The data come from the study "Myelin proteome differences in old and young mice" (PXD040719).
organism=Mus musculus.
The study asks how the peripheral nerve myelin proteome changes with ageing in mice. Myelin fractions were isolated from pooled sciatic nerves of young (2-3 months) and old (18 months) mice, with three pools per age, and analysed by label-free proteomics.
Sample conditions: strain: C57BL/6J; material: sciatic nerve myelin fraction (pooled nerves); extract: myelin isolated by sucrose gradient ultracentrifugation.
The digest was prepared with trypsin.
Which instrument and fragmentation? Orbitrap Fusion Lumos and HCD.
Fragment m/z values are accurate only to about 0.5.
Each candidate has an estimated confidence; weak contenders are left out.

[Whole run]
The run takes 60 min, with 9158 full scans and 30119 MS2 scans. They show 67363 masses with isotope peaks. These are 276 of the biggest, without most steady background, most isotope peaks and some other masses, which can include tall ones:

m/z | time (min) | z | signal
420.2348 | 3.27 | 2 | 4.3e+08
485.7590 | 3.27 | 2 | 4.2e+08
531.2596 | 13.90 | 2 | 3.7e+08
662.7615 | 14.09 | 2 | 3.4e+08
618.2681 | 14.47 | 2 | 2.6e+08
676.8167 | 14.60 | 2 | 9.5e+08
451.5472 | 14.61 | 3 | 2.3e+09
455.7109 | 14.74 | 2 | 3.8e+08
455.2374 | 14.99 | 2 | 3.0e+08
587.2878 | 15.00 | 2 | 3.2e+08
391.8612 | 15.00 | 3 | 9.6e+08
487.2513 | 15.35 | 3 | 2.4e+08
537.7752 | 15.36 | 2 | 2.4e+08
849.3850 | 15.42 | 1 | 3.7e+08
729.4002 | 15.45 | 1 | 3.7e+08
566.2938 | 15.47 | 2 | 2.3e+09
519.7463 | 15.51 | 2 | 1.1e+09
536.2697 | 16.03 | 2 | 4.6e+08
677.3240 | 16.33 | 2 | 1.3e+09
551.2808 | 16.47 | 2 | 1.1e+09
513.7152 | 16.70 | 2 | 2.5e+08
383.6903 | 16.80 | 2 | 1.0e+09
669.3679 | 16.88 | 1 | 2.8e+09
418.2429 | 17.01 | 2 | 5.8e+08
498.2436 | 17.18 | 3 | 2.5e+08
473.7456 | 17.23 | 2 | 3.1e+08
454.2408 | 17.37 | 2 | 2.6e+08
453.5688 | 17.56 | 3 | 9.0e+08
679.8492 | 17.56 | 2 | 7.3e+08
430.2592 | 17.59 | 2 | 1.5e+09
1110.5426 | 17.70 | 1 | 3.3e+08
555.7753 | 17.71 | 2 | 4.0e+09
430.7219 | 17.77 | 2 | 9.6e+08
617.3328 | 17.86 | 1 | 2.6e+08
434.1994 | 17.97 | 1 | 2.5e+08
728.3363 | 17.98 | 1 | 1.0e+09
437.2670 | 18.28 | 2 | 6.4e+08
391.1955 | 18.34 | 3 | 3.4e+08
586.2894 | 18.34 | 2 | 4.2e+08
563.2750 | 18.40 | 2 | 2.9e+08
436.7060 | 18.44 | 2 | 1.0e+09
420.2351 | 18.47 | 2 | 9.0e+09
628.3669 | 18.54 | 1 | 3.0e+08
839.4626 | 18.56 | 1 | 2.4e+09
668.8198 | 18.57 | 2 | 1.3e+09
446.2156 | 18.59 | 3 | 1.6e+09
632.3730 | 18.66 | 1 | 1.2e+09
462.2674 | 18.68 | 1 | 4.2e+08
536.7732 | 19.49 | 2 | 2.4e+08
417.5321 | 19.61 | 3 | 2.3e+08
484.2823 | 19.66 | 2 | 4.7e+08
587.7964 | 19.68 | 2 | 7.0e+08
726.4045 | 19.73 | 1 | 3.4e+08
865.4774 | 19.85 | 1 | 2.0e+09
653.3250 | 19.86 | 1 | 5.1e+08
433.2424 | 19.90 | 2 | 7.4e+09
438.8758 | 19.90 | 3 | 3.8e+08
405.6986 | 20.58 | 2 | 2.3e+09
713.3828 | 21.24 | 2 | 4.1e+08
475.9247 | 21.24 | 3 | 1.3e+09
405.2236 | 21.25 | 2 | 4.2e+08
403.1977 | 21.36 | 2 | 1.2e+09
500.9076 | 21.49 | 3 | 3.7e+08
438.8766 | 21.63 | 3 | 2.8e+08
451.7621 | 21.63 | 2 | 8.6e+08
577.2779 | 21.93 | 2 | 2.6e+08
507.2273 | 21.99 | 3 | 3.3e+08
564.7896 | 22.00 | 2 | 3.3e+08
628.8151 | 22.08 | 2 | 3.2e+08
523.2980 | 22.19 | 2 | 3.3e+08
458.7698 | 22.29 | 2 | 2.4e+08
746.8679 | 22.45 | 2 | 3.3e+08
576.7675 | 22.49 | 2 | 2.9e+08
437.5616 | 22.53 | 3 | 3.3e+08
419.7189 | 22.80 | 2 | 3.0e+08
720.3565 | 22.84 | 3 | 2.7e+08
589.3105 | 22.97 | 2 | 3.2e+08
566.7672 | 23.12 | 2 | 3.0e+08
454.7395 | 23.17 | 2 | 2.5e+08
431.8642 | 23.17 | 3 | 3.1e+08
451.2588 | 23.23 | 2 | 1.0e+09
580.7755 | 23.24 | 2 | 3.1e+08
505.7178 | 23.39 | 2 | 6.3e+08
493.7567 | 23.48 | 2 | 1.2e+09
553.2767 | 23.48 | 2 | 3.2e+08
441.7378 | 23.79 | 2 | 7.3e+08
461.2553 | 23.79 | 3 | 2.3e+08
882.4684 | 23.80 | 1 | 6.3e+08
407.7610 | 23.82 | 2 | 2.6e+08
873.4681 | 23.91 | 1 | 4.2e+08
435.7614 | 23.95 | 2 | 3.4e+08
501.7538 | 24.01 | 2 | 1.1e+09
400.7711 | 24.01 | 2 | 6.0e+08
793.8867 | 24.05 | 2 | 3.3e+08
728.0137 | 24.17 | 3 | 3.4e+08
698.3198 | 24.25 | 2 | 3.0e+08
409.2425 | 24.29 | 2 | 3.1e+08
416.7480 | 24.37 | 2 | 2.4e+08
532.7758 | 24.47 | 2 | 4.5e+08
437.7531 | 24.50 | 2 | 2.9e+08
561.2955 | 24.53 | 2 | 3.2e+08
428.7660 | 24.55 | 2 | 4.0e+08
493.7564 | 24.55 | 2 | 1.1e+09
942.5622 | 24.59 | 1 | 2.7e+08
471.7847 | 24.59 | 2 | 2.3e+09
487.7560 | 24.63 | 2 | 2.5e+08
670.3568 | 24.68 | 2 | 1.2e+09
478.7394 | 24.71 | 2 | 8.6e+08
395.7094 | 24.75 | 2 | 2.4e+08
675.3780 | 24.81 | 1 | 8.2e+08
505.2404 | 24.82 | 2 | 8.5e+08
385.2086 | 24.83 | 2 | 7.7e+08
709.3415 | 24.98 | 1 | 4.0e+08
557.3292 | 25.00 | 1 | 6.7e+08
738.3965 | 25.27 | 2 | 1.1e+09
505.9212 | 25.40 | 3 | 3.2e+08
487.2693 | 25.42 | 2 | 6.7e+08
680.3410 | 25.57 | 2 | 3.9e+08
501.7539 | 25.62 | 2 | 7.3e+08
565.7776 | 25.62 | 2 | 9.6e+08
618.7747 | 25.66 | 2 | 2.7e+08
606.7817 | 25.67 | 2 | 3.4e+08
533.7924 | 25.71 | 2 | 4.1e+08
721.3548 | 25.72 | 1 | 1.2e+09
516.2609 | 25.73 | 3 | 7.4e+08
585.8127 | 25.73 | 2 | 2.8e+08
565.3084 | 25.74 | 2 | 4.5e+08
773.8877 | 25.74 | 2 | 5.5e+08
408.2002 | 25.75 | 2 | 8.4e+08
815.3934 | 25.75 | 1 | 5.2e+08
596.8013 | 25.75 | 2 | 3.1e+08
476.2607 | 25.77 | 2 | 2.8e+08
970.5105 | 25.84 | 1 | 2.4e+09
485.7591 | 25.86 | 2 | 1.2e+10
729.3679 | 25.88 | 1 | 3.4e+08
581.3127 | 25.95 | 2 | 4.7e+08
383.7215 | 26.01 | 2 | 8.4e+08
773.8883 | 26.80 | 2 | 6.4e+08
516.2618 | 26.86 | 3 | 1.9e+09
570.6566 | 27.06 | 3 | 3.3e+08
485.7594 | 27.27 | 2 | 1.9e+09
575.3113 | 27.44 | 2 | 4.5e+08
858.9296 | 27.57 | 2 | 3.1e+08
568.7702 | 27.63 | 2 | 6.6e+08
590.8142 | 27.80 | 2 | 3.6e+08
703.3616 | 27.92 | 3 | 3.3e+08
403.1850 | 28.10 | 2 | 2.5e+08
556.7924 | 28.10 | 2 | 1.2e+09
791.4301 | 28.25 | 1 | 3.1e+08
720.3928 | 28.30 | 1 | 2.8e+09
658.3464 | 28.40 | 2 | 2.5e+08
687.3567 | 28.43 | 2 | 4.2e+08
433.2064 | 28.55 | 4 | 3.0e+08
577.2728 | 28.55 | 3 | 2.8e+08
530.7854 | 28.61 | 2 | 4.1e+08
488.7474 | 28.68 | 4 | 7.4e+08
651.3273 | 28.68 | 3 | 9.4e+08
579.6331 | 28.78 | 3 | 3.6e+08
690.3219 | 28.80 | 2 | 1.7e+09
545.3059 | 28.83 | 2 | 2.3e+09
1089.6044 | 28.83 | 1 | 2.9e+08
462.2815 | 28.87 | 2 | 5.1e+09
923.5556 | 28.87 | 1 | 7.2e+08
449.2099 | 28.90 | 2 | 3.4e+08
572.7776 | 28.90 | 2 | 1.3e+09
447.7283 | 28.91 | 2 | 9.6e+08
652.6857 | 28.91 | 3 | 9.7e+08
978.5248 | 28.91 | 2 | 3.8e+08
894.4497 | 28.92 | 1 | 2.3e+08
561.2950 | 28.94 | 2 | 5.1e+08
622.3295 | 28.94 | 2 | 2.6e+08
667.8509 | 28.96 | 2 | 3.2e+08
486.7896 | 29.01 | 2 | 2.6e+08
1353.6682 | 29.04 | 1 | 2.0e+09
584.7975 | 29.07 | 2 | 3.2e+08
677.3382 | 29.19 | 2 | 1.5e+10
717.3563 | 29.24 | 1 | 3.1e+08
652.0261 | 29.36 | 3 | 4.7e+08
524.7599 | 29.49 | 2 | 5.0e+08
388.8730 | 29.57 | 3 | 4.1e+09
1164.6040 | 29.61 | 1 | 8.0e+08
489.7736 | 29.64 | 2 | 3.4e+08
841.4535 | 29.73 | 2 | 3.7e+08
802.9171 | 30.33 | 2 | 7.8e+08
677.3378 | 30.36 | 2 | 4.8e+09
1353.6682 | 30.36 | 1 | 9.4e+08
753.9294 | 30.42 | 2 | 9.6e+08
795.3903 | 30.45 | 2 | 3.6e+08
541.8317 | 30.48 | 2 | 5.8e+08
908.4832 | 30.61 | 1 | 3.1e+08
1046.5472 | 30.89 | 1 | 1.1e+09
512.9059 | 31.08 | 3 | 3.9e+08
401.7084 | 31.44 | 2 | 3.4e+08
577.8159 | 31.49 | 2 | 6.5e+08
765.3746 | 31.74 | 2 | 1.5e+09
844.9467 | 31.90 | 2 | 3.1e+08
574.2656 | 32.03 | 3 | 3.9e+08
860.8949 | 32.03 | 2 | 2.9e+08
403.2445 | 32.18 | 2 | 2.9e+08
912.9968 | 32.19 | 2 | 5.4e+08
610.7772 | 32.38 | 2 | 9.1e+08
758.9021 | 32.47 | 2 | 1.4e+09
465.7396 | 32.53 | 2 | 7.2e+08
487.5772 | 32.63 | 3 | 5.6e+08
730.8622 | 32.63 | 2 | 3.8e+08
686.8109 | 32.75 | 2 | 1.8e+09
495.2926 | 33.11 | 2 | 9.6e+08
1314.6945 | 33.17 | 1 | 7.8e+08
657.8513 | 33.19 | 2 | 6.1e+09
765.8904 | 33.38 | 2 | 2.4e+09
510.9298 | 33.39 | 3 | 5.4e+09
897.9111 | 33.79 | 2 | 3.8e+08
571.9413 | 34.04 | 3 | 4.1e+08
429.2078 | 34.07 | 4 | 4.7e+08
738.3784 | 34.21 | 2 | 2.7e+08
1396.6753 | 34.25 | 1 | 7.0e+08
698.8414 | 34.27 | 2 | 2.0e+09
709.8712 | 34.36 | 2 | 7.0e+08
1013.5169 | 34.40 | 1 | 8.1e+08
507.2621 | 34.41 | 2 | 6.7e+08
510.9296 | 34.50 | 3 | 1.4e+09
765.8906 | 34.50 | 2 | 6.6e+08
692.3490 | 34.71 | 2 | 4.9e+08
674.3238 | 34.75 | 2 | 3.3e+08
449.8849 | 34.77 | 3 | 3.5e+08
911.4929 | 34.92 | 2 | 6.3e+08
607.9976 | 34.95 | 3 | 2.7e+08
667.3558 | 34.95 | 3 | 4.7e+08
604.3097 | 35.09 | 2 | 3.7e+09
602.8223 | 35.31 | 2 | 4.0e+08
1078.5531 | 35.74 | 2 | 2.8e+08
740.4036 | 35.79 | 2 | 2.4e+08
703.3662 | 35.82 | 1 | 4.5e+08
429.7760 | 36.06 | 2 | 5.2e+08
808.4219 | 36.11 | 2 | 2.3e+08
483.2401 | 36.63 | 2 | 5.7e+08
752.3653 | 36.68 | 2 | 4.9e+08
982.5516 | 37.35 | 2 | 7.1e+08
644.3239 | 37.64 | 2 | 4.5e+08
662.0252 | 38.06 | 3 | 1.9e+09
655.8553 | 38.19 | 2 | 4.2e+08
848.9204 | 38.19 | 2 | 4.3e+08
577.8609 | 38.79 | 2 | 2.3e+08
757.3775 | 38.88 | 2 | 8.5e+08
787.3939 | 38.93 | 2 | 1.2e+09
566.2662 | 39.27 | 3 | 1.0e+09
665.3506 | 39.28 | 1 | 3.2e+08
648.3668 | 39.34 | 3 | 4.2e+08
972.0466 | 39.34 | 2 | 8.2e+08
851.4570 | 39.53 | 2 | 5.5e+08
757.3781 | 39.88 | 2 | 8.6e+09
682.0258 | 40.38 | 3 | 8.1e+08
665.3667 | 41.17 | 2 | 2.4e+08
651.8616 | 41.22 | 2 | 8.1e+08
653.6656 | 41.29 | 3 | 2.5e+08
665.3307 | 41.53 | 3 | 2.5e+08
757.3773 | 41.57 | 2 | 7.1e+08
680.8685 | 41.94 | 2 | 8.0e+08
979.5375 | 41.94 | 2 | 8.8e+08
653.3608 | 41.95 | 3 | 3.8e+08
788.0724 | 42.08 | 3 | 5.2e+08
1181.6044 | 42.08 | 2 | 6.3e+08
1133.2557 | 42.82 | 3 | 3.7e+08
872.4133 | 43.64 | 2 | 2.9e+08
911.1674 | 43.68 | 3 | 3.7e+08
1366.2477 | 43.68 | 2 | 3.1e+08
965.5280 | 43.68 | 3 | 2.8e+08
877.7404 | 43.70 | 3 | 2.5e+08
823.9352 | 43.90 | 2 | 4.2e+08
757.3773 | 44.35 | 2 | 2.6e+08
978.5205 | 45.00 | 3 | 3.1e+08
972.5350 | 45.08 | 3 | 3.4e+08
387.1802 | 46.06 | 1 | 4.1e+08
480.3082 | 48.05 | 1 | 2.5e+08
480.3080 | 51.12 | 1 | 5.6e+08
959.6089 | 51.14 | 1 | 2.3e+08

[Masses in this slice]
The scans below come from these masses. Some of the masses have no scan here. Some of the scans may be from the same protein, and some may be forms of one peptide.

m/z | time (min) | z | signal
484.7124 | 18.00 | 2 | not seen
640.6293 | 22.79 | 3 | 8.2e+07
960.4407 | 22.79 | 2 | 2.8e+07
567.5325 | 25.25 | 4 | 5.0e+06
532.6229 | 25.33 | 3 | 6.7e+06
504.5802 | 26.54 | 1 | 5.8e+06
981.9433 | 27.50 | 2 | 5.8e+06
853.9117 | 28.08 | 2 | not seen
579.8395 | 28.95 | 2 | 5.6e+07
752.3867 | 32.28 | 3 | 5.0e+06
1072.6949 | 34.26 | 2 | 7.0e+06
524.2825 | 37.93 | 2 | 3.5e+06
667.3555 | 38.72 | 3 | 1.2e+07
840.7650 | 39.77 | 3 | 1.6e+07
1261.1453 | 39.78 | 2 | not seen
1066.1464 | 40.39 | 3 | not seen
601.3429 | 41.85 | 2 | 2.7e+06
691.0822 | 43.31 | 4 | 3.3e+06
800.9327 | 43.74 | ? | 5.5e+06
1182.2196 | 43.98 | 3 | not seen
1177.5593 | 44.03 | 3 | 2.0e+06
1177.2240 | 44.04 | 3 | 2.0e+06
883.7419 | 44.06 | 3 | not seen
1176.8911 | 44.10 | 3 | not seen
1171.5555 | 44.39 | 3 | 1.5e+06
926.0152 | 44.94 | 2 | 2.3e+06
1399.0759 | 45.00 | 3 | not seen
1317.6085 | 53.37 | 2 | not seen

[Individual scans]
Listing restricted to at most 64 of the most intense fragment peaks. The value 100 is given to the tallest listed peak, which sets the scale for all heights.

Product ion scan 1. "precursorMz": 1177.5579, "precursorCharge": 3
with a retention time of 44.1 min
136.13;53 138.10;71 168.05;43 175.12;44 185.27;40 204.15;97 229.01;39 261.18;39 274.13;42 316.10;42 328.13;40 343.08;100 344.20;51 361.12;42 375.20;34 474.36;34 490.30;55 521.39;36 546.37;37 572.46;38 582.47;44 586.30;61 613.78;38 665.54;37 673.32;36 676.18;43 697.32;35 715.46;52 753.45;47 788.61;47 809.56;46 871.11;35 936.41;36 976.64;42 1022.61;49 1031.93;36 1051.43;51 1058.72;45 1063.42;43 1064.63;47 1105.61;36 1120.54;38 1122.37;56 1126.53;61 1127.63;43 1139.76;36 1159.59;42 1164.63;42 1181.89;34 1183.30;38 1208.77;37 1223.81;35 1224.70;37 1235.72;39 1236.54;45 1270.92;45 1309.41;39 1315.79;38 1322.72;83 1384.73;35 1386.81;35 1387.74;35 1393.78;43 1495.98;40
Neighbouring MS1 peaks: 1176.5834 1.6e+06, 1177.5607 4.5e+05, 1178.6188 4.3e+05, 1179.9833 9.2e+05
Explained peaks: 175.12 y1; 586.30 y5; 715.46 y6; 1122.37 y9; 1223.81 y10; 1386.81 y11; 1183.30 y20++; 1164.63 b11; 1235.72 b12; 936.41 b17++; 136.13 imm. Y; 1387.74 y11 13C
Ranking:
  IPDDMSFSEAAAFPMNFVTAYTM(+15.99)LFEIANLR with an M+2 precursor (confidence 0.90)
From: Synaptic vesicle membrane protein VAT-1 homolog-like (Vat1l, Q80TB8)

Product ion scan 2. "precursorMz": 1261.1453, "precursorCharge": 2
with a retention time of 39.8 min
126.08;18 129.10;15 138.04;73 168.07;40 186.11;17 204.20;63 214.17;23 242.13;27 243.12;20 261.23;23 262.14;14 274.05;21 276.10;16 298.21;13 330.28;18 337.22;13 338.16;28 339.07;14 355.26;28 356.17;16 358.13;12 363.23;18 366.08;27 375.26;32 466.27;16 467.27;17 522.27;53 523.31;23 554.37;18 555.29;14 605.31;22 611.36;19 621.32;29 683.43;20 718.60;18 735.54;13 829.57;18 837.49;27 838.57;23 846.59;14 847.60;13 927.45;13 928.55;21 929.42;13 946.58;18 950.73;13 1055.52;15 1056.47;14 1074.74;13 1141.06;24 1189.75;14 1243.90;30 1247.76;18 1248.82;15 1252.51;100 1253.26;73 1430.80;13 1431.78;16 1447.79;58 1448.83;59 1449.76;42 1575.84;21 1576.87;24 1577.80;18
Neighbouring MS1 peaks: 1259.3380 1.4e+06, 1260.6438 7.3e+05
Explained peaks: 261.23 y2; 375.26 y3; 522.27 y4; 621.32 y5; 837.49 y7; 1247.76 y11; 1447.79 y13; 1575.84 y14; 242.13 b2; 355.26 b3; 846.59 b7; 129.10 y1-H2O; 358.13 y3-NH3; 1074.74 y19-H2O++; 337.22 b3-H2O; 338.16 b3-NH3; 466.27 b4-H2O; 467.27 b4-NH3; 554.37 b5-NH3; 927.45 b8-H2O; 928.55 b8-NH3; 214.17 a2; 950.73 b17++ or y8; 1252.51 prec-NH3++; 523.31 y4 13C; 929.42 b8-NH3 13C; 1248.82 y11 13C; 1448.83 y13 13C; 1576.87 y14 13C
Ranking:
  QLLESFQVKPCPEAISEVFNNK with an M+1 precursor (confidence 0.98)
From: CD9 antigen (Cd9, P40240)

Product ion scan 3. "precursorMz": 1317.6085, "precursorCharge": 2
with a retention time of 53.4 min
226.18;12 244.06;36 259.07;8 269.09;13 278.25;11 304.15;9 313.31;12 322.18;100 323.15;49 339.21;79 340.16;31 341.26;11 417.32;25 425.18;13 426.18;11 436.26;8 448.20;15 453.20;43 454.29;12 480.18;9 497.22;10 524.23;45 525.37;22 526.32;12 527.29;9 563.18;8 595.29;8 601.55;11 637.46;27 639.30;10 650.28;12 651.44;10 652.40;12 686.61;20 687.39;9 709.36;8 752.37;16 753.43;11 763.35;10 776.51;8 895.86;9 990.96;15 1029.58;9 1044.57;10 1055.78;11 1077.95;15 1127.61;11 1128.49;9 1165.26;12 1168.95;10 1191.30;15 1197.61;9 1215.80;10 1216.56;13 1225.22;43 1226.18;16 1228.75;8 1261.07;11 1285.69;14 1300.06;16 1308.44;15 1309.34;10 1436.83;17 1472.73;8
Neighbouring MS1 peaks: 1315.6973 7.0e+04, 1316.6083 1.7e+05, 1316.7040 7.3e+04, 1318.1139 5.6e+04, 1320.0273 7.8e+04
Explained peaks: 244.06 y2; 448.20 y4; 563.18 y5; 650.28 y6; 763.35 y7; 322.18 b3; 453.20 b4; 524.23 b5; 637.46 b6; 752.37 b7; 1128.49 b11; 226.18 y2-H2O; 709.36 y13-H2O++; 304.15 b3-H2O; 425.18 a4; 1308.44 prec-H2O++; 454.29 b4 13C
Ranking:
  AIHMALDCCGIAGPLEQ(+0.98)FISDTCPK (confidence 0.85)
  AIHMALDCCGIAGPLEQFISDTCPK with an M+1 precursor (confidence 0.05)
From: CD9 antigen (Cd9, P40240)

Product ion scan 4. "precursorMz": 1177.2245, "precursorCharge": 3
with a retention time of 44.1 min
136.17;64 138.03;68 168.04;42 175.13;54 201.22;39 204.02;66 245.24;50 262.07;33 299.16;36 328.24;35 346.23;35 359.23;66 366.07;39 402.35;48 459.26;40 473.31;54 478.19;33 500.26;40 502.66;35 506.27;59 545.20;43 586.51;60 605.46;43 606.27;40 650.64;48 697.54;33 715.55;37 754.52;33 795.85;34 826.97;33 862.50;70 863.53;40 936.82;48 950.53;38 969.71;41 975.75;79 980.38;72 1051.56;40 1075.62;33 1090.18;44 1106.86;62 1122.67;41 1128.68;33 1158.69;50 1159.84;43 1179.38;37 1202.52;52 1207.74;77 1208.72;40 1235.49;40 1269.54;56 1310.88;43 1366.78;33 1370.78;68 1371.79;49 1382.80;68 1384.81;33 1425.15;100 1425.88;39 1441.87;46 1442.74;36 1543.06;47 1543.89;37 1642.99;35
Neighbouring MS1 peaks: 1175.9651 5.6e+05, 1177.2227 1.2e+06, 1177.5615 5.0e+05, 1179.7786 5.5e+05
Explained peaks: 175.13 y1; 402.35 y3; 473.31 y4; 586.51 y5; 715.55 y6; 862.50 y7; 975.75 y8; 1106.86 y9; 1207.74 y10; 1370.78 y11; 1441.87 y12; 1543.06 y13; 1235.49 b12; 1382.80 b13; 136.17 imm. Y; 863.53 y7 13C; 1208.72 y10 13C; 1371.79 y11 13C; 1442.74 y12 13C; 1543.89 y13 13C
Ranking:
  IPDDMSFSEAAAFPM(+15.99)NFVTAYTMLFEIANLR with an M+1 precursor (confidence 0.55)
  IPDDMSFSEAAAFP(+15.99)MNFVTAYTMLFEIANLR with an M+1 precursor (confidence 0.20)
  IPDDM(+15.99)SFSEAAAFPMNFVTAYTMLFEIANLR with an M+1 precursor (confidence 0.10)
From: Synaptic vesicle membrane protein VAT-1 homolog-like (Vat1l, Q80TB8)

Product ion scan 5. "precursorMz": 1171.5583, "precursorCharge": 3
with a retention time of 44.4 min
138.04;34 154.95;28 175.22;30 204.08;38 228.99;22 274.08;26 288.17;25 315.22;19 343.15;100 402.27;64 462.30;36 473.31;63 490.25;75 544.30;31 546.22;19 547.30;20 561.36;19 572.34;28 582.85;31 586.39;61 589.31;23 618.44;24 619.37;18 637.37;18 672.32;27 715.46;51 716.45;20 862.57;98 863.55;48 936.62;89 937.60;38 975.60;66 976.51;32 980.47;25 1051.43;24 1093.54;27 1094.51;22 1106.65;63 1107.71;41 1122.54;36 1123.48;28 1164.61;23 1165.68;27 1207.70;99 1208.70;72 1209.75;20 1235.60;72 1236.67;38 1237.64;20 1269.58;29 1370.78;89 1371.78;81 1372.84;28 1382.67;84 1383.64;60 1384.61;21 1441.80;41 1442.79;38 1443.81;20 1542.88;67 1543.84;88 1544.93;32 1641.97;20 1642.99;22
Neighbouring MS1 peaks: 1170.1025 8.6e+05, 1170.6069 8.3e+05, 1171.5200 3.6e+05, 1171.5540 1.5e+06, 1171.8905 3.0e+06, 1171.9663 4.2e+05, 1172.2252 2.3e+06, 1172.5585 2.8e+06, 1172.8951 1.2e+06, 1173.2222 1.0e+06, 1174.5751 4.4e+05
Explained peaks: 175.22 y1; 288.17 y2; 402.27 y3; 473.31 y4; 586.39 y5; 715.46 y6; 862.57 y7; 975.60 y8; 1106.65 y9; 1207.70 y10; 1370.78 y11; 1441.80 y12; 1542.88 y13; 1641.97 y14; 572.34 b5; 1093.54 b10; 547.30 b10++; 1164.61 b11; 1235.60 b12; 618.44 b12++; 1382.67 b13; 936.62 b17++; 1269.58 b23++; 1165.68 prec-H2O+++; 716.45 y6 13C; 863.55 y7 13C; 976.51 y8 13C; 1094.51 b10 13C; 1107.71 y9 13C; 1208.70 y10 13C; 1236.67 b12 13C; 1371.78 y11 13C; 1383.64 b13 13C; 1442.79 y12 13C; 1642.99 y14 13C
Ranking:
  IPDDMSFSEAAAFPMNFVTAYTMLFEIANLR (confidence 0.99)
From: Synaptic vesicle membrane protein VAT-1 homolog-like (Vat1l, Q80TB8)

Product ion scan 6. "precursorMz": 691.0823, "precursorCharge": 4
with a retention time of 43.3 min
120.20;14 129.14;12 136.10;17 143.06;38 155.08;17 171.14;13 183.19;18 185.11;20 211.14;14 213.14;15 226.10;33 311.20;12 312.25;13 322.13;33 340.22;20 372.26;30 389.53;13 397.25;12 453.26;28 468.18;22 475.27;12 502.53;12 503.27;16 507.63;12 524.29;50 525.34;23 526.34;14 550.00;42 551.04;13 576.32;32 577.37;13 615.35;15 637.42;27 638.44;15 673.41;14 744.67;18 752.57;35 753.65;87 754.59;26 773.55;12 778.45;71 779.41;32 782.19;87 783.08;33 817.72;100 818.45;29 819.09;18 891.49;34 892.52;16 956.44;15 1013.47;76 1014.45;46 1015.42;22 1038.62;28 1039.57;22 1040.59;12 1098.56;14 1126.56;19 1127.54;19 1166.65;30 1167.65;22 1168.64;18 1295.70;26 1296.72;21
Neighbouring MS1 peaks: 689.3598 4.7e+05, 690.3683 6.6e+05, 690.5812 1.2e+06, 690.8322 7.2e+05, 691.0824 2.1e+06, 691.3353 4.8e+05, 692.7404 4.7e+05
Against scan 3, the neutral mass is about 127.10 Da heavier. Recurring here: that scan's b3, b4, b5 and b6.
Explained peaks: 372.26 y3; 475.27 y4; 576.32 y5; 778.45 y7; 891.49 y8; 1038.62 y9; 1166.65 y10; 1295.70 y11; 753.65 y13++; 782.19 y14++; 817.72 y15++; 185.11 b2; 322.13 b3; 453.26 b4; 524.29 b5; 637.42 b6; 129.14 y1-H2O; 673.41 y6-H2O; 120.20 imm. F; 525.34 b5 13C; 577.37 y5 13C; 638.44 b6 13C; 779.41 y7 13C; 892.52 y8 13C; 1039.57 y9 13C; 1167.65 y10 13C; 1296.72 y11 13C
Ranking:
  AIHMALDCCGIAGPLEQFISDTCPKK (confidence 0.99)
From: CD9 antigen (Cd9, P40240)

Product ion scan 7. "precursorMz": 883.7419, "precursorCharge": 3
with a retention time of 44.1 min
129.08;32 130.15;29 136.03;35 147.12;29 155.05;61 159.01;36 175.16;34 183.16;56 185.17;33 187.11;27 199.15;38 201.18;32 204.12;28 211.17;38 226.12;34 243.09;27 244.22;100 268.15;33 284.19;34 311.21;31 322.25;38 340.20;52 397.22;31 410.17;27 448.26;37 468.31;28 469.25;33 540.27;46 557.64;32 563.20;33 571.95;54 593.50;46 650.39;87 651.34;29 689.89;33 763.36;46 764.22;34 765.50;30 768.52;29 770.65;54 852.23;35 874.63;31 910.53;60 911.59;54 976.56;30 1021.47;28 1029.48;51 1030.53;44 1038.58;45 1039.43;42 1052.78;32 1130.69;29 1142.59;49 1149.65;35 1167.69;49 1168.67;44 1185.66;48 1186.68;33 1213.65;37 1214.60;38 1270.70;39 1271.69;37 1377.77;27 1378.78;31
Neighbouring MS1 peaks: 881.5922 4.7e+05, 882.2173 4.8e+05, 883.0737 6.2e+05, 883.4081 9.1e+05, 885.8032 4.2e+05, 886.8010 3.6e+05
Against scan 3, this peptide measures about 15.00 Da heavier. Shared peaks include scan 3's b3, y2, y4, y5, y6 and y7.
Explained peaks: 147.12 y1; 244.22 y2; 448.26 y4; 563.20 y5; 650.39 y6; 763.36 y7; 910.53 y8; 1038.58 y9; 1167.69 y10; 1377.77 y12; 185.17 b2; 322.25 b3; 469.25 b4; 540.27 b5; 768.52 b7; 1021.47 y9-NH3; 651.34 y6 13C; 1168.67 y10 13C
Ranking:
  AIHM(+15.99)ALDCCGIAGPLEQFISDTCPK (confidence 0.99)
From: CD9 antigen (Cd9, P40240)

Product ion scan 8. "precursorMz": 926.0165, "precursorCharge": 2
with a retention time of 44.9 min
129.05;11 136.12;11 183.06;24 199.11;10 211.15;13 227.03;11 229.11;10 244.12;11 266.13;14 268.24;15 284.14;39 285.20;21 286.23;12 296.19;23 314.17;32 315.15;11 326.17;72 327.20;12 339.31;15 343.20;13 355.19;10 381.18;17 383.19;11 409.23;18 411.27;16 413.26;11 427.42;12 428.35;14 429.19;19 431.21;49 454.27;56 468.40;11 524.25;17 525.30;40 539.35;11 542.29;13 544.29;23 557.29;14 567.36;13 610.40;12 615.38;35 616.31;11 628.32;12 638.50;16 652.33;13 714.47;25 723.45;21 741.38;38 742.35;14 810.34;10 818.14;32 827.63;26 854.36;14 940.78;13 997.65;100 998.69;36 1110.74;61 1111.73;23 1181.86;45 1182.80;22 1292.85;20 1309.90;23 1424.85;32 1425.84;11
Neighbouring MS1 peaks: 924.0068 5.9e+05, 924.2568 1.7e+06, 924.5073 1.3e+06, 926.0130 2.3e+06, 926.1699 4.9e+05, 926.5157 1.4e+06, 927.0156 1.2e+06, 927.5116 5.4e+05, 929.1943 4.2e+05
Explained peaks: 284.14 y2; 431.21 y3; 544.29 y4; 615.38 y5; 714.47 y6; 827.63 y7; 940.78 y8; 997.65 y9; 1110.74 y10; 1181.86 y11; 1309.90 y12; 1424.85 y13; 818.14 y15++; 314.17 b3; 542.29 b5; 741.38 b7; 854.36 b8; 129.05 y1-H2O; 266.13 y2-H2O; 413.26 y3-H2O; 1292.85 y12-NH3; 199.11 b2-H2O; 296.19 b3-H2O; 409.23 b4-H2O; 524.25 b5-H2O; 652.33 b6-H2O; 616.31 y5 13C; 742.35 b7 13C; 998.69 y9 13C; 1111.73 y10 13C; 1182.80 y11 13C; 1425.84 y13 13C
Ranking:
  (+42.01)-ACPLDQAIGLLVAIFHK (confidence 0.99)
From: Protein S100-A6 (S100a6, P14069)

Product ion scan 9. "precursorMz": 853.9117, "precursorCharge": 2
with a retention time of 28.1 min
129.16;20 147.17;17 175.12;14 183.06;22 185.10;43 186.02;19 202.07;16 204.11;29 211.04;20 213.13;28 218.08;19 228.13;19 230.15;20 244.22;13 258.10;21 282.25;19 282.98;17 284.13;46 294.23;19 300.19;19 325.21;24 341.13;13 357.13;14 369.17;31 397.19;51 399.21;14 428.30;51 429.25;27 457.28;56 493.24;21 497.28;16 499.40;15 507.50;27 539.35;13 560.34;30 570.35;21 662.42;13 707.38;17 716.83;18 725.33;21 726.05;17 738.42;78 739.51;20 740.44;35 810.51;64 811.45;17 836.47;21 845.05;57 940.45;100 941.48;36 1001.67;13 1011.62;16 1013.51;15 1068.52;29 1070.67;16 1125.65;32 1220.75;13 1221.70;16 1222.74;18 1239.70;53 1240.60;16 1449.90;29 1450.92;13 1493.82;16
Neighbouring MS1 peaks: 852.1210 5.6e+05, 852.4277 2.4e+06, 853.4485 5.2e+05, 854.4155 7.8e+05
Explained peaks: 175.12 y1; 740.44 y6; 940.45 y8; 1011.62 y9; 1068.52 y10; 1125.65 y11; 1239.70 y12; 1449.90 y14; 725.33 y14++; 258.10 b2; 1221.70 y12-H2O; 230.15 a2; 845.05 prec-H2O++; 941.48 y8 13C; 1240.60 y12 13C; 1450.92 y14 13C
Ranking:
  QEPLNGGAPCPPLEER (confidence 0.99)
From: Somatomedin-B and thrombospondin type-1 domain-containing protein (Sbspon, Q3UPR9)

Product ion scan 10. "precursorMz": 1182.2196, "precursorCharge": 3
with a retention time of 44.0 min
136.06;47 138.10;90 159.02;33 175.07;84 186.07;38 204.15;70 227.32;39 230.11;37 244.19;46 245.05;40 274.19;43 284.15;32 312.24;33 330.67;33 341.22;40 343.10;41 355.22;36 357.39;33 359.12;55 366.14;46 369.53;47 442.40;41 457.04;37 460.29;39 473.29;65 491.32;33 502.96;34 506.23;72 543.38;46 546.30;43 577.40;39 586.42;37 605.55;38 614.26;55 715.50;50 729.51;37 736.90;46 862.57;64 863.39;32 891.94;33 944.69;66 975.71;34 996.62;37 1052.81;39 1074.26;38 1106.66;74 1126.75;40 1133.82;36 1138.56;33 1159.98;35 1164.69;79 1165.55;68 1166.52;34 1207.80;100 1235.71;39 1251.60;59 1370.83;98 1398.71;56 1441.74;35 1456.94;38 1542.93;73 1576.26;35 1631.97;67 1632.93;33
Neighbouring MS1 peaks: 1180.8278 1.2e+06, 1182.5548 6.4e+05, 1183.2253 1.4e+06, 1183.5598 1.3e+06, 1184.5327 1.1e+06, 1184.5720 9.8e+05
Against scan 5, the neutral mass is about 31.98 Da heavier. Shared peaks include that scan's y6, y7, y8, y9, y10, y11, y12 and y13.
Explained peaks: 175.07 y1; 473.29 y4; 586.42 y5; 715.50 y6; 862.57 y7; 975.71 y8; 1106.66 y9; 1207.80 y10; 1370.83 y11; 1441.74 y12; 1542.93 y13; 1074.26 y18++; 1251.60 b12; 1398.71 b13; 1052.81 b19++; 136.06 imm. Y; 863.39 y7 13C
Ranking:
  IPDDM(+15.99)SFSEAAAFPM(+15.99)NFVTAYTMLFEIANLR (confidence 0.90)
From: Synaptic vesicle membrane protein VAT-1 homolog-like (Vat1l, Q80TB8)

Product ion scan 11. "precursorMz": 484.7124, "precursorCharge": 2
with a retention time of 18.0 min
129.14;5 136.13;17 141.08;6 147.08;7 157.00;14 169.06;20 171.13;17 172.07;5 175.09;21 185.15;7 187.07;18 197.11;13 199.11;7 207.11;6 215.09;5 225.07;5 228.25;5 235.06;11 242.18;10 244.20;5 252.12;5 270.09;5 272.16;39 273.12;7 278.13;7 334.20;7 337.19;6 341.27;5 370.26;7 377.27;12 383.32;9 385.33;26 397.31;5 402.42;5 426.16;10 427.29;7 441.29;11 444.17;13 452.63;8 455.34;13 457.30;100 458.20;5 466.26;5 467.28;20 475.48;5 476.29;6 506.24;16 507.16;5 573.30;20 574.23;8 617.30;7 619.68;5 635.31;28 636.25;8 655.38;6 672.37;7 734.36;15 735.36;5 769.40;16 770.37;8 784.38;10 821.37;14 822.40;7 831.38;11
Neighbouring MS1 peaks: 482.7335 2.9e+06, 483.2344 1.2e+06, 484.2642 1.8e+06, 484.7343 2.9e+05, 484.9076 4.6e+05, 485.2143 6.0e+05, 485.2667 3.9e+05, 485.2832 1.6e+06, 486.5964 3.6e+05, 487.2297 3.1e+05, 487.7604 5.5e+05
Explained peaks: 175.09 y1; 278.13 y2; 377.27 y3; 506.24 y4; 635.31 y5; 734.36 y6; 821.37 y7; 235.06 b2; 334.20 b3; 617.30 y5-H2O; 207.11 a2; 507.16 y4 13C; 636.25 y5 13C; 735.36 y6 13C; 822.40 y7 13C
Ranking:
  M(+15.99)SVEEVCR (confidence 0.99)
From: Sodium/potassium-transporting ATPase subunit alpha-3 (Atp1a3, Q6PIC6)

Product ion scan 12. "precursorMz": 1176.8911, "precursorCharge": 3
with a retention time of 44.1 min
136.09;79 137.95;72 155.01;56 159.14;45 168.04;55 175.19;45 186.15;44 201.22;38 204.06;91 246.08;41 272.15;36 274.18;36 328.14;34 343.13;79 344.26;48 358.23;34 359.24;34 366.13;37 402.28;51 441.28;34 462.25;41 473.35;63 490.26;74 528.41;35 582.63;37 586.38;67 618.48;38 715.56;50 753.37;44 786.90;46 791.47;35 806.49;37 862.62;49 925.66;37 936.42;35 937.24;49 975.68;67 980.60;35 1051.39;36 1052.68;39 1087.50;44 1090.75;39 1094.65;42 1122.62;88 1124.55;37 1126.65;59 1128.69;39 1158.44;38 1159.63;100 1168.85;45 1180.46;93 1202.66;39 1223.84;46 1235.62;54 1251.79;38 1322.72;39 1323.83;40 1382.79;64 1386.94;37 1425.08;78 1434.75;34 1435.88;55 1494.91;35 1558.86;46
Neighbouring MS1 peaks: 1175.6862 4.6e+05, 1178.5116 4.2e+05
Compared with scan 10, this peptide measures about 15.99 Da lighter. The peaks in common include that scan's y1, y4, y5, y6, y7 and y8. Moved by the same mass: scan 10's b12 to 1235.62, b13 to 1382.79.
Explained peaks: 175.19 y1; 402.28 y3; 473.35 y4; 586.38 y5; 715.56 y6; 862.62 y7; 975.68 y8; 1122.62 y9; 1223.84 y10; 1386.94 y11; 1558.86 y13; 1435.88 y25++; 441.28 b4; 806.49 b7; 1235.62 b12; 1382.79 b13; 936.42 b17++; 136.09 imm. Y
Ranking:
  IPDDMSFSEAAAFPMNFVTAYTM(+15.99)LFEIANLR (confidence 0.99)
From: Synaptic vesicle membrane protein VAT-1 homolog-like (Vat1l, Q80TB8)

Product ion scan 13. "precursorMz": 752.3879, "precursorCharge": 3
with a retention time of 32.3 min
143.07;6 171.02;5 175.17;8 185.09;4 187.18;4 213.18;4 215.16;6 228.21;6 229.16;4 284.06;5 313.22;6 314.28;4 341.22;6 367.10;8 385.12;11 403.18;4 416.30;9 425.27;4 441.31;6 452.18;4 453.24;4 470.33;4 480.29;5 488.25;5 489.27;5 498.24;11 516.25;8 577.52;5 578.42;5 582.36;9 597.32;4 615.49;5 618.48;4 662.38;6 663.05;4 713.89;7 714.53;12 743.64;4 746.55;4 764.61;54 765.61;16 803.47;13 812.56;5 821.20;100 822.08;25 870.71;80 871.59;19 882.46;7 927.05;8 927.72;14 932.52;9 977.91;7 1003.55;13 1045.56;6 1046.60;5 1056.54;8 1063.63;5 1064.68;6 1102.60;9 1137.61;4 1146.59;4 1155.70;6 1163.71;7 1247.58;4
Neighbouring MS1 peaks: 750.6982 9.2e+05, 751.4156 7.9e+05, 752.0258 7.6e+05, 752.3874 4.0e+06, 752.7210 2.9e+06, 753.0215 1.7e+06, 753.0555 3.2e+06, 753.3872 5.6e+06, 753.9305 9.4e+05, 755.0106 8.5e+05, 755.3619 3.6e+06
Explained peaks: 175.17 y1; 416.30 y3; 441.31 y7++; 577.52 y10++; 662.38 y12++; 713.89 y13++; 764.61 y14++; 821.20 y15++; 870.71 y16++; 927.05 y17++; 1063.63 y20++; 187.18 b2; 403.18 b4; 516.25 b5; 932.52 b9; 1003.55 b10; 1102.60 b11; 284.06 b3-H2O; 385.12 b4-H2O; 498.24 b5-H2O; 597.32 b6-H2O; 488.25 a5
Ranking:
  EGDTLVLTCAVTGNPRPN(+0.98)QIR (confidence 0.75)
  EGDTLVLTCAVTGNPRPNQ(+0.98)IR (confidence 0.05)
  EGDTLVLTCAVTGN(+0.98)PRPNQIR (confidence 0.05)
From: Cell adhesion molecule 4 (Cadm4, Q8R464)

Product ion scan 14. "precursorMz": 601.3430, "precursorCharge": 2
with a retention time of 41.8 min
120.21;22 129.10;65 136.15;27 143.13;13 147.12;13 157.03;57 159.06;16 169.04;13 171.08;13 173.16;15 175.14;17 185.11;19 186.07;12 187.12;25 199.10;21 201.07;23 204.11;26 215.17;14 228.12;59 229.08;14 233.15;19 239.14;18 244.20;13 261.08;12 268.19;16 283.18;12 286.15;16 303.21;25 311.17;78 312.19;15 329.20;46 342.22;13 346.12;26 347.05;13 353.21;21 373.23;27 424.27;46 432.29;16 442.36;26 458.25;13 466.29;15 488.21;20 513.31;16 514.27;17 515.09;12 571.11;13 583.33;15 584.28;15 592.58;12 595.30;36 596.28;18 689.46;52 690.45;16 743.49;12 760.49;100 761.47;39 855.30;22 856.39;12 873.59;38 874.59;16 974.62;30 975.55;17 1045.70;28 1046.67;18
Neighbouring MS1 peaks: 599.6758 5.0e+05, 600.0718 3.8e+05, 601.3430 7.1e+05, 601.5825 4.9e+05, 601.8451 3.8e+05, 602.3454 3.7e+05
Explained peaks: 147.12 y1; 204.11 y2; 303.21 y3; 432.29 y4; 689.46 y7; 760.49 y8; 873.59 y9; 974.62 y10; 1045.70 y11; 157.03 b1; 228.12 b2; 329.20 b3; 442.36 b4; 513.31 b5; 743.49 y8-NH3; 311.17 b3-H2O; 424.27 b4-H2O; 129.10 a1; 592.58 prec-H2O++; 690.45 y7 13C; 761.47 y8 13C; 874.59 y9 13C; 975.55 y10 13C; 1046.67 y11 13C
Ranking:
  (+43.01)-IATLASGLEVGK (confidence 0.90)
From: Sodium/potassium-transporting ATPase subunit alpha-3 (Atp1a3, Q6PIC6)

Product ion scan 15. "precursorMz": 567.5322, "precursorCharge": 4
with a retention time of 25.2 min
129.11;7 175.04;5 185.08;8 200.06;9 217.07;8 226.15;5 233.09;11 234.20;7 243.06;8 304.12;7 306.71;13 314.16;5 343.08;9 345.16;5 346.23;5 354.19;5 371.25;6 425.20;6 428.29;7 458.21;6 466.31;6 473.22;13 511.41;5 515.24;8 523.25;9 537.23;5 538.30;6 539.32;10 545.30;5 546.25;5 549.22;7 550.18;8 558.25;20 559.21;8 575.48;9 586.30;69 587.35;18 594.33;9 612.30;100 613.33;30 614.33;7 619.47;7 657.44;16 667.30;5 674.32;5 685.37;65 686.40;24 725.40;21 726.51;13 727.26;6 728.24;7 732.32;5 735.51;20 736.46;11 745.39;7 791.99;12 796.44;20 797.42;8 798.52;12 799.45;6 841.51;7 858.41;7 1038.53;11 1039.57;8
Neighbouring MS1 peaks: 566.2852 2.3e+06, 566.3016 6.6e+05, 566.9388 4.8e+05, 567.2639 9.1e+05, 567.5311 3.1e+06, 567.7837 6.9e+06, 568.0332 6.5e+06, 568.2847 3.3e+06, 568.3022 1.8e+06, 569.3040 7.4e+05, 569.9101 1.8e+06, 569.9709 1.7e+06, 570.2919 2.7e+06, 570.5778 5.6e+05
Explained peaks: 371.25 y3; 428.29 y4; 515.24 y5; 612.30 y6; 306.71 y6++; 725.40 y7; 796.44 y8; 1038.53 y10; 619.47 y12++; 735.51 y14++; 791.99 y15++; 841.51 y16++; 473.22 b5; 586.30 b6; 685.37 b7; 343.08 b7++; 798.52 b8; 129.11 y1-H2O; 354.19 y3-NH3; 594.33 y6-H2O; 226.15 b2-H2O; 667.30 b7-H2O; 587.35 b6 13C; 613.33 y6 13C; 686.40 b7 13C; 797.42 y8 13C; 799.45 b8 13C; 1039.57 y10 13C
Ranking:
  KDDGGIVICEAQNQALPSGHSK (confidence 0.99)
From: Cell adhesion molecule 4 (Cadm4, Q8R464)

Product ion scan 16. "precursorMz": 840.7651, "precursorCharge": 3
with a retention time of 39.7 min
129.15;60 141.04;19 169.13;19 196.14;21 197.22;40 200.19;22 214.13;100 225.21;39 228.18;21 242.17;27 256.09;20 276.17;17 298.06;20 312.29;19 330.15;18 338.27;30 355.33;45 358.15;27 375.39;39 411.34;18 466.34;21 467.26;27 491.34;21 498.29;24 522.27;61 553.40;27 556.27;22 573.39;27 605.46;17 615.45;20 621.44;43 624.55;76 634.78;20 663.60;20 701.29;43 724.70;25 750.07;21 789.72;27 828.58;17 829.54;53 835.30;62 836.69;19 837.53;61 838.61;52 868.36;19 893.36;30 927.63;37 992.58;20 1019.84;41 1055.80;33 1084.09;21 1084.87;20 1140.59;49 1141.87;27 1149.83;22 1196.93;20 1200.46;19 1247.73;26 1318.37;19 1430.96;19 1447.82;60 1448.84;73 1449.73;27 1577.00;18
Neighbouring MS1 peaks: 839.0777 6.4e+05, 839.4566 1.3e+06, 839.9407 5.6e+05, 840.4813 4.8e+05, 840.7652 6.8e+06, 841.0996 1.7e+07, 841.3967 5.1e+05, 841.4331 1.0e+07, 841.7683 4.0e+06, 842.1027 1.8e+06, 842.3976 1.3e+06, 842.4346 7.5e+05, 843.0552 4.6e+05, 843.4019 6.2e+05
Explained peaks: 375.39 y3; 522.27 y4; 621.44 y5; 837.53 y7; 1247.73 y11; 624.55 y11++; 1447.82 y13; 724.70 y13++; 1196.93 y21++; 242.17 b2; 355.33 b3; 129.15 y1-H2O; 615.45 y11-H2O++; 225.21 b2-NH3; 338.27 b3-NH3; 466.34 b4-H2O; 553.40 b5-H2O; 828.58 b7-H2O; 927.63 b8-H2O; 214.13 a2
Ranking:
  QLLESFQVKPCPEAISEVFNNK (confidence 0.90)
From: CD9 antigen (Cd9, P40240)

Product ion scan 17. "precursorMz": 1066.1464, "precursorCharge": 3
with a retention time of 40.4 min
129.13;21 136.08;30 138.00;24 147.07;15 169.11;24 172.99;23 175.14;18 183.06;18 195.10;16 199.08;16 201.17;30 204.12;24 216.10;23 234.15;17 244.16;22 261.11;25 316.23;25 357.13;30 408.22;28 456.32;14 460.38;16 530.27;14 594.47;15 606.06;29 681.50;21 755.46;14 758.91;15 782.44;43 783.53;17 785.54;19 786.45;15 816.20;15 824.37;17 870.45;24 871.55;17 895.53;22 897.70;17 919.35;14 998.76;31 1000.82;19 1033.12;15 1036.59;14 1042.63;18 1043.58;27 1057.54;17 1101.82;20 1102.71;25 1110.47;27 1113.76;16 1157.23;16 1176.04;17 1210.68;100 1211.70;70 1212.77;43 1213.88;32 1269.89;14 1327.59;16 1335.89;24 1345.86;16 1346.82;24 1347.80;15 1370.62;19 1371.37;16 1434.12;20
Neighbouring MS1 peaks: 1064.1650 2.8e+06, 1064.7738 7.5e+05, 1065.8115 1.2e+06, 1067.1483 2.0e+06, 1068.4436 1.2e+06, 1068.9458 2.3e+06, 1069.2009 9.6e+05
Explained peaks: 147.07 y1; 261.11 y2; 408.22 y3; 594.47 y5; 681.50 y6; 782.44 y7; 895.53 y8; 1113.76 y10; 1210.68 y11; 606.06 y11++; 129.13 b2; 758.91 b15++; 1345.86 b26++; 244.16 y2-NH3; 204.12 a3; 136.08 imm. Y; 783.53 y7 13C; 1211.70 y11 13C
Ranking:
  AGCLEYSSSQSQDCGHSFVPAFITSSVFNK (confidence 0.90)
From: Somatomedin-B and thrombospondin type-1 domain-containing protein (Sbspon, Q3UPR9)

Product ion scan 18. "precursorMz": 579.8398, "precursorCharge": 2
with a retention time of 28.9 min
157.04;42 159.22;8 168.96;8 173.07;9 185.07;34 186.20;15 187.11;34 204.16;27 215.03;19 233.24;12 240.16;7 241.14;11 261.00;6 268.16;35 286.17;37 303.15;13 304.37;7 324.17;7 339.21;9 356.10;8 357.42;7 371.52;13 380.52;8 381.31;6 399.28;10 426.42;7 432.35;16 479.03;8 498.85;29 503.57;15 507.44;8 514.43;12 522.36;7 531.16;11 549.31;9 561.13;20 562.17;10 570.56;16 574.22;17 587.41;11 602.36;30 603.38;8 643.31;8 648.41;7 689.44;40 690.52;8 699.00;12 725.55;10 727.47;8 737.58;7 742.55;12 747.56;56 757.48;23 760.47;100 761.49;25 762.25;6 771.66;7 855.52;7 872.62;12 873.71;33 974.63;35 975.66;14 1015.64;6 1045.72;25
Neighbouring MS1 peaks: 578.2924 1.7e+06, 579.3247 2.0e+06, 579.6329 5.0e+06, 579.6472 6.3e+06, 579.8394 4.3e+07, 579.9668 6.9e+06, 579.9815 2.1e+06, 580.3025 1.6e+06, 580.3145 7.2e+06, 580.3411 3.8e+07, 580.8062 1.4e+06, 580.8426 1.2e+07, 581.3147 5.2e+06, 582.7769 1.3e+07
Compared with scan 14, the neutral mass is about 43.01 Da lighter. Shared peaks include scan 14's y2, y3, y4, y7, y8, y9, y10 and y11. Shifted by that mass: that scan's b2 to 185.07, b3 to 286.17, b4 to 399.28.
Explained peaks: 204.16 y2; 303.15 y3; 432.35 y4; 602.36 y6; 689.44 y7; 760.47 y8; 873.71 y9; 974.63 y10; 1045.72 y11; 185.07 b2; 286.17 b3; 399.28 b4; 727.47 b8; 187.11 y2-NH3; 855.52 y9-H2O; 268.16 b3-H2O; 157.04 a2; 603.38 y6 13C; 690.52 y7 13C; 761.49 y8 13C; 975.66 y10 13C
Ranking:
  IATLASGLEVGK (confidence 0.99)
From: Sodium/potassium-transporting ATPase subunit alpha-3 (Atp1a3, Q6PIC6)

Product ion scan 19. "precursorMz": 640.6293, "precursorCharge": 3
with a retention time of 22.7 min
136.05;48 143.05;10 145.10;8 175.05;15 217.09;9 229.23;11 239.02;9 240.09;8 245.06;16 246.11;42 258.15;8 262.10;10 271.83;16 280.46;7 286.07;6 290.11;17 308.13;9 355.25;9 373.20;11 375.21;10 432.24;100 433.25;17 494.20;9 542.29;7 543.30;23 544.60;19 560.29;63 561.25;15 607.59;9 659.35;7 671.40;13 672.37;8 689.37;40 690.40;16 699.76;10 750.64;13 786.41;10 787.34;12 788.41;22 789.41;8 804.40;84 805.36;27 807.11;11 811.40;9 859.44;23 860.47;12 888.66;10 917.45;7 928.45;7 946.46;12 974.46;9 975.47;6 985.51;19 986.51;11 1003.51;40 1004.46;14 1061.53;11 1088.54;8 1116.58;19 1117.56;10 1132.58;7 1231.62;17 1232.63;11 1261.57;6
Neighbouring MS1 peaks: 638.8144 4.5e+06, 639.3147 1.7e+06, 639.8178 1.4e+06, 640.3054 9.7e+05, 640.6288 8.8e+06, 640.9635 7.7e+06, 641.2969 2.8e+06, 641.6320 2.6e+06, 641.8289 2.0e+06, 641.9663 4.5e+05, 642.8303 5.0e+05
Explained peaks: 175.05 y1; 246.11 y2; 375.21 y3; 432.24 y4; 560.29 y5; 689.37 y6; 804.40 y7; 917.45 y8; 974.46 y9; 1061.53 y10; 1132.58 y11; 1261.57 y12; 699.76 y13++; 750.64 y14++; 807.11 y15++; 888.66 y16++; 145.10 b2; 308.13 b3; 659.35 b6; 788.41 b7; 859.44 b8; 946.46 b9; 1003.51 b10; 1116.58 b11; 1231.62 b12; 542.29 y5-H2O; 543.30 y5-NH3; 671.40 y6-H2O; 786.41 y7-H2O; 787.34 y7-NH3; 290.11 b3-H2O; 928.45 b9-H2O; 985.51 b10-H2O; 1088.54 a11; 136.05 imm. Y; 433.25 y4 13C; 561.25 y5 13C; 690.40 y6 13C; 789.41 b7 13C; 805.36 y7 13C; 860.47 b8 13C; 975.47 y9 13C; 986.51 b10-H2O 13C; 1004.46 b10 13C; 1117.56 b11 13C; 1232.63 b12 13C
Ranking:
  GSYLTHEASGLDEQGEAR (confidence 0.99)
From: Cell adhesion molecule 4 (Cadm4, Q8R464)

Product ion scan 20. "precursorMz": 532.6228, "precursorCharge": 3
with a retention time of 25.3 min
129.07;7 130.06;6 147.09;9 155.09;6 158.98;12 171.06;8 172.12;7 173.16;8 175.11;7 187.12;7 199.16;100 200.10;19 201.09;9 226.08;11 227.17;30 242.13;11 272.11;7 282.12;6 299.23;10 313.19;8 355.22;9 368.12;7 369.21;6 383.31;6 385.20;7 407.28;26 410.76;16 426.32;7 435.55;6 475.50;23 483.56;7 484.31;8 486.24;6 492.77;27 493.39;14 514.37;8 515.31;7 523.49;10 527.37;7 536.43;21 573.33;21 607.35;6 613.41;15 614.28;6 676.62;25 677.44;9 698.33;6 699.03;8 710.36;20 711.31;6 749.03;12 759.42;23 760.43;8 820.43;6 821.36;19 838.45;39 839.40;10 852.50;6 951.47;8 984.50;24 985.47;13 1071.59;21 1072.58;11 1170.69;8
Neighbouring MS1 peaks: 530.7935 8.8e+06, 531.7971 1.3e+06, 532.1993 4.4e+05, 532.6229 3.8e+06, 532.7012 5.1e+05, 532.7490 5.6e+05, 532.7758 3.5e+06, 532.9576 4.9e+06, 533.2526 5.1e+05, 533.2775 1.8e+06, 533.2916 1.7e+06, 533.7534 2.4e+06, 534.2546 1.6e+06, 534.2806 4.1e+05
Explained peaks: 147.09 y1; 385.20 y3; 486.24 y4; 573.33 y5; 759.42 y6; 984.50 y8; 492.77 y8++; 1071.59 y9; 536.43 y9++; 1170.69 y10; 227.17 b2; 355.22 b3; 426.32 b4; 129.07 y1-H2O; 199.16 a2; 158.98 imm. W; 760.43 y6 13C; 985.47 y8 13C; 1072.58 y9 13C
Ranking:
  IIQAVSPQWSTHTK (confidence 0.99)
From: Somatomedin-B and thrombospondin type-1 domain-containing protein (Sbspon, Q3UPR9)

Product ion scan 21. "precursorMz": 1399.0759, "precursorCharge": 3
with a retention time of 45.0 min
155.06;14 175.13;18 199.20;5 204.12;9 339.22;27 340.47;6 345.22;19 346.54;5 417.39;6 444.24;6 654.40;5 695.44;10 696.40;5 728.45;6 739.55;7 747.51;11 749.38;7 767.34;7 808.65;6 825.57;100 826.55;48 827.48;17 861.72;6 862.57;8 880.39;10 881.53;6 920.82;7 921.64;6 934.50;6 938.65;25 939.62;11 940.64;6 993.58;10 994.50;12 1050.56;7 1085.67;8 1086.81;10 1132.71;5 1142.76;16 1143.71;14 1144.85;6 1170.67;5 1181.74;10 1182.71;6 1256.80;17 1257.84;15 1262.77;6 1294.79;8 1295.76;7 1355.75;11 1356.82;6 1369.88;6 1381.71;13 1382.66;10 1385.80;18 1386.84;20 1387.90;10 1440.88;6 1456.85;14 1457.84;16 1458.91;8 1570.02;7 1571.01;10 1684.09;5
Explained peaks: 175.13 y1; 345.22 y3; 728.45 y7; 825.57 y8; 938.65 y9; 1085.67 y10; 1142.76 y11; 1256.80 y12; 1385.80 y13; 1456.85 y14; 1570.02 y15; 695.44 b6; 880.39 b8; 993.58 b9; 1050.56 b10; 1181.74 b11; 1294.79 b12; 747.51 b14++; 934.50 b18++; 654.40 y6-NH3; 862.57 b8-H2O; 199.20 a2; 696.40 b6 13C; 826.55 y8 13C; 881.53 b8 13C; 939.62 y9 13C; 1143.71 y11 13C; 1182.71 b11 13C; 1257.84 y12 13C; 1295.76 b12 13C; 1457.84 y14 13C
Ranking:
  LISM(+15.99)AYGQIGMIQALGGFFSYFVILAENGFLPGNLVGIR with an M+2 precursor (confidence 0.65)
  LISM(+15.99)AYGQIGMIQALGGFFSYFVILAEN(+0.98)GFLPGNLVGIR with an M+1 precursor (confidence 0.25)
From: Sodium/potassium-transporting ATPase subunit alpha-3 (Atp1a3, Q6PIC6)

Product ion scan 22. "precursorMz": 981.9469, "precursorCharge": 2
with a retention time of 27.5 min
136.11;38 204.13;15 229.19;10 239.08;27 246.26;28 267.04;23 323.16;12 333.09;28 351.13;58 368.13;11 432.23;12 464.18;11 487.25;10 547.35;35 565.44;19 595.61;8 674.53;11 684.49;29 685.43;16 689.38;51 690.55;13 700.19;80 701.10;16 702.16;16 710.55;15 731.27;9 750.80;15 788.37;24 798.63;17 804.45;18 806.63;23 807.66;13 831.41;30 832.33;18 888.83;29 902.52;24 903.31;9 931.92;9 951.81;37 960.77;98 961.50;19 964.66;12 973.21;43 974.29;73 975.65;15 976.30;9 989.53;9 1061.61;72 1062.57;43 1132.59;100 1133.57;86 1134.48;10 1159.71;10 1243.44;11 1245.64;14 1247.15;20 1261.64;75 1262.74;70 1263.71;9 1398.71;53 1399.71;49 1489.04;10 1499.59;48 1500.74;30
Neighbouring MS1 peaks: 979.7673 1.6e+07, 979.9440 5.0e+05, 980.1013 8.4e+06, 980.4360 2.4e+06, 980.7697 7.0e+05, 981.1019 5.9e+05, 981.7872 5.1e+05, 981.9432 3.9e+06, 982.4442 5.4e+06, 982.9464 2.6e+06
Compared with scan 19, the neutral mass is about 43.01 Da heavier. Recurring here: scan 19's y2, y4, y6, y7, y10, y11, y12 and y13++. Moved by the same mass: that scan's b3 to 351.13, b7 to 831.41, b8 to 902.52, b9 to 989.53, b11 to 1159.71.
Explained peaks: 246.26 y2; 432.23 y4; 689.38 y6; 804.45 y7; 1061.61 y10; 1132.59 y11; 1261.64 y12; 1398.71 y13; 700.19 y13++; 1499.59 y14; 931.92 y17++; 351.13 b3; 464.18 b4; 565.44 b5; 831.41 b7; 902.52 b8; 989.53 b9; 1159.71 b11; 229.19 y2-NH3; 333.09 b3-H2O; 547.35 b5-H2O; 684.49 b6-H2O; 323.16 a3; 961.50 a9; 973.21 prec-H2O++; 136.11 imm. Y; 685.43 b6-H2O 13C; 690.55 y6 13C; 832.33 b7 13C; 1062.57 y10 13C; 1133.57 y11 13C; 1262.74 y12 13C; 1399.71 y13 13C; 1500.74 y14 13C
Ranking:
  (+43.01)-GSYLTHEASGLDEQGEAR (confidence 0.70)
From: Cell adhesion molecule 4 (Cadm4, Q8R464), if the peptide is right

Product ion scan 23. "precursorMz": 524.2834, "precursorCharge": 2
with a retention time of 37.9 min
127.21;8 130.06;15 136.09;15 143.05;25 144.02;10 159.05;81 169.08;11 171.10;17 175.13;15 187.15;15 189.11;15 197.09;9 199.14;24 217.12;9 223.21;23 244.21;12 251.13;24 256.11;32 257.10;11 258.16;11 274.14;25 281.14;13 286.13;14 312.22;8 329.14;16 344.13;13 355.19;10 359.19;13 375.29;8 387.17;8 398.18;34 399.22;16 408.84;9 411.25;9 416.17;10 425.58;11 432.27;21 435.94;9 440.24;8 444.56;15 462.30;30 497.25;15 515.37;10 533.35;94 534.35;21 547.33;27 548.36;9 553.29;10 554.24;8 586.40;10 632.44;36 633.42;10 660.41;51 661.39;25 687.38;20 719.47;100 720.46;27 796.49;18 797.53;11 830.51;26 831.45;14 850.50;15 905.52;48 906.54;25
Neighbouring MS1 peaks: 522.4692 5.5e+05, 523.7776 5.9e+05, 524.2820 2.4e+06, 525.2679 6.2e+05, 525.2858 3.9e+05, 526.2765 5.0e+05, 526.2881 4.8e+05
Explained peaks: 175.13 y1; 274.14 y2; 375.29 y3; 462.30 y4; 533.35 y5; 632.44 y6; 719.47 y7; 905.52 y8; 143.05 b1; 329.14 b2; 416.17 b3; 586.40 b5; 256.11 y2-H2O; 398.18 b3-H2O; 497.25 b4-H2O; 159.05 imm. W; 534.35 y5 13C; 633.42 y6 13C; 720.46 y7 13C; 906.54 y8 13C
Ranking:
  (+43.01)-VWSVASTVR (confidence 0.85)
From: Cell adhesion molecule 4 (Cadm4, Q8R464)

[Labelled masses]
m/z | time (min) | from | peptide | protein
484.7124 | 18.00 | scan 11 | M(+15.99)SVEEVCR | Atp1a3
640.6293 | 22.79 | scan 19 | GSYLTHEASGLDEQGEAR | Cadm4
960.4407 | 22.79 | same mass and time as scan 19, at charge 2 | GSYLTHEASGLDEQGEAR | Cadm4
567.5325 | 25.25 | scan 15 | KDDGGIVICEAQNQALPSGHSK | Cadm4
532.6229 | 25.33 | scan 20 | IIQAVSPQWSTHTK | Sbspon
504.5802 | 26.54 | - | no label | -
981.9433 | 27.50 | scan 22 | (+43.01)-GSYLTHEASGLDEQGEAR (uncertain) | Cadm4, if the peptide is right
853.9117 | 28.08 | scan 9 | QEPLNGGAPCPPLEER | Sbspon
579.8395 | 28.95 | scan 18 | IATLASGLEVGK | Atp1a3
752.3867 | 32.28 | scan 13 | EGDTLVLTCAVTGNPRPN(+0.98)QIR (site uncertain) | Cadm4
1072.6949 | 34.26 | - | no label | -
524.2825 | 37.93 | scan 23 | (+43.01)-VWSVASTVR | Cadm4
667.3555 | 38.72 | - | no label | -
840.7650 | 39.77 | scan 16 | QLLESFQVKPCPEAISEVFNNK | Cd9
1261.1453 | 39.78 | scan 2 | QLLESFQVKPCPEAISEVFNNK with an M+1 precursor | Cd9
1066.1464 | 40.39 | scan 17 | AGCLEYSSSQSQDCGHSFVPAFITSSVFNK | Sbspon
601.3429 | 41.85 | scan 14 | (+43.01)-IATLASGLEVGK | Atp1a3
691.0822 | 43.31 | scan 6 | AIHMALDCCGIAGPLEQFISDTCPKK | Cd9
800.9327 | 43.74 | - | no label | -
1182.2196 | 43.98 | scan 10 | IPDDM(+15.99)SFSEAAAFPM(+15.99)NFVTAYTMLFEIANLR | Vat1l
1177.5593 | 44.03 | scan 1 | IPDDMSFSEAAAFPMNFVTAYTM(+15.99)LFEIANLR with an M+2 precursor | Vat1l
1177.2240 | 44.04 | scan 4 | IPDDMSFSEAAAFPM(+15.99)NFVTAYTMLFEIANLR with an M+1 precursor (site uncertain) | Vat1l
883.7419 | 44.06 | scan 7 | AIHM(+15.99)ALDCCGIAGPLEQFISDTCPK | Cd9
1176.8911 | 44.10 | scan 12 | IPDDMSFSEAAAFPMNFVTAYTM(+15.99)LFEIANLR | Vat1l
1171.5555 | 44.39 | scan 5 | IPDDMSFSEAAAFPMNFVTAYTMLFEIANLR | Vat1l
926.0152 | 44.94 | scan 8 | (+42.01)-ACPLDQAIGLLVAIFHK | S100a6
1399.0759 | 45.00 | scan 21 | LISM(+15.99)AYGQIGMIQALGGFFSYFVILAENGFLPGNLVGIR with an M+2 precursor (uncertain) | Atp1a3
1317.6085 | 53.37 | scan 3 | AIHMALDCCGIAGPLEQ(+0.98)FISDTCPK | Cd9

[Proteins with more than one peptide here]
- Scans 2, 3, 6, 7 and 16: 3 peptides of CD9 antigen (Cd9, P40240). These scans cover residues 143-190 of its 226 residues.
- Scans 9, 17 and 20: 3 peptides of Somatomedin-B and thrombospondin type-1 domain-containing protein (Sbspon, Q3UPR9). These scans cover residues 103-148 and 151-164 of its 264 residues.
- Scans 11, 14, 18 and 21: 3 peptides of Sodium/potassium-transporting ATPase subunit alpha-3 (Atp1a3, Q6PIC6). These scans cover residues 36-43, 260-271 and 839-877 of its 1013 residues.
- Scans 13, 15, 19 and 23: 4 peptides of Cell adhesion molecule 4 (Cadm4, Q8R464). These scans cover residues 177-185, 191-212, 237-257 and 353-370 of its 388 residues. Scan 22 may belong here too.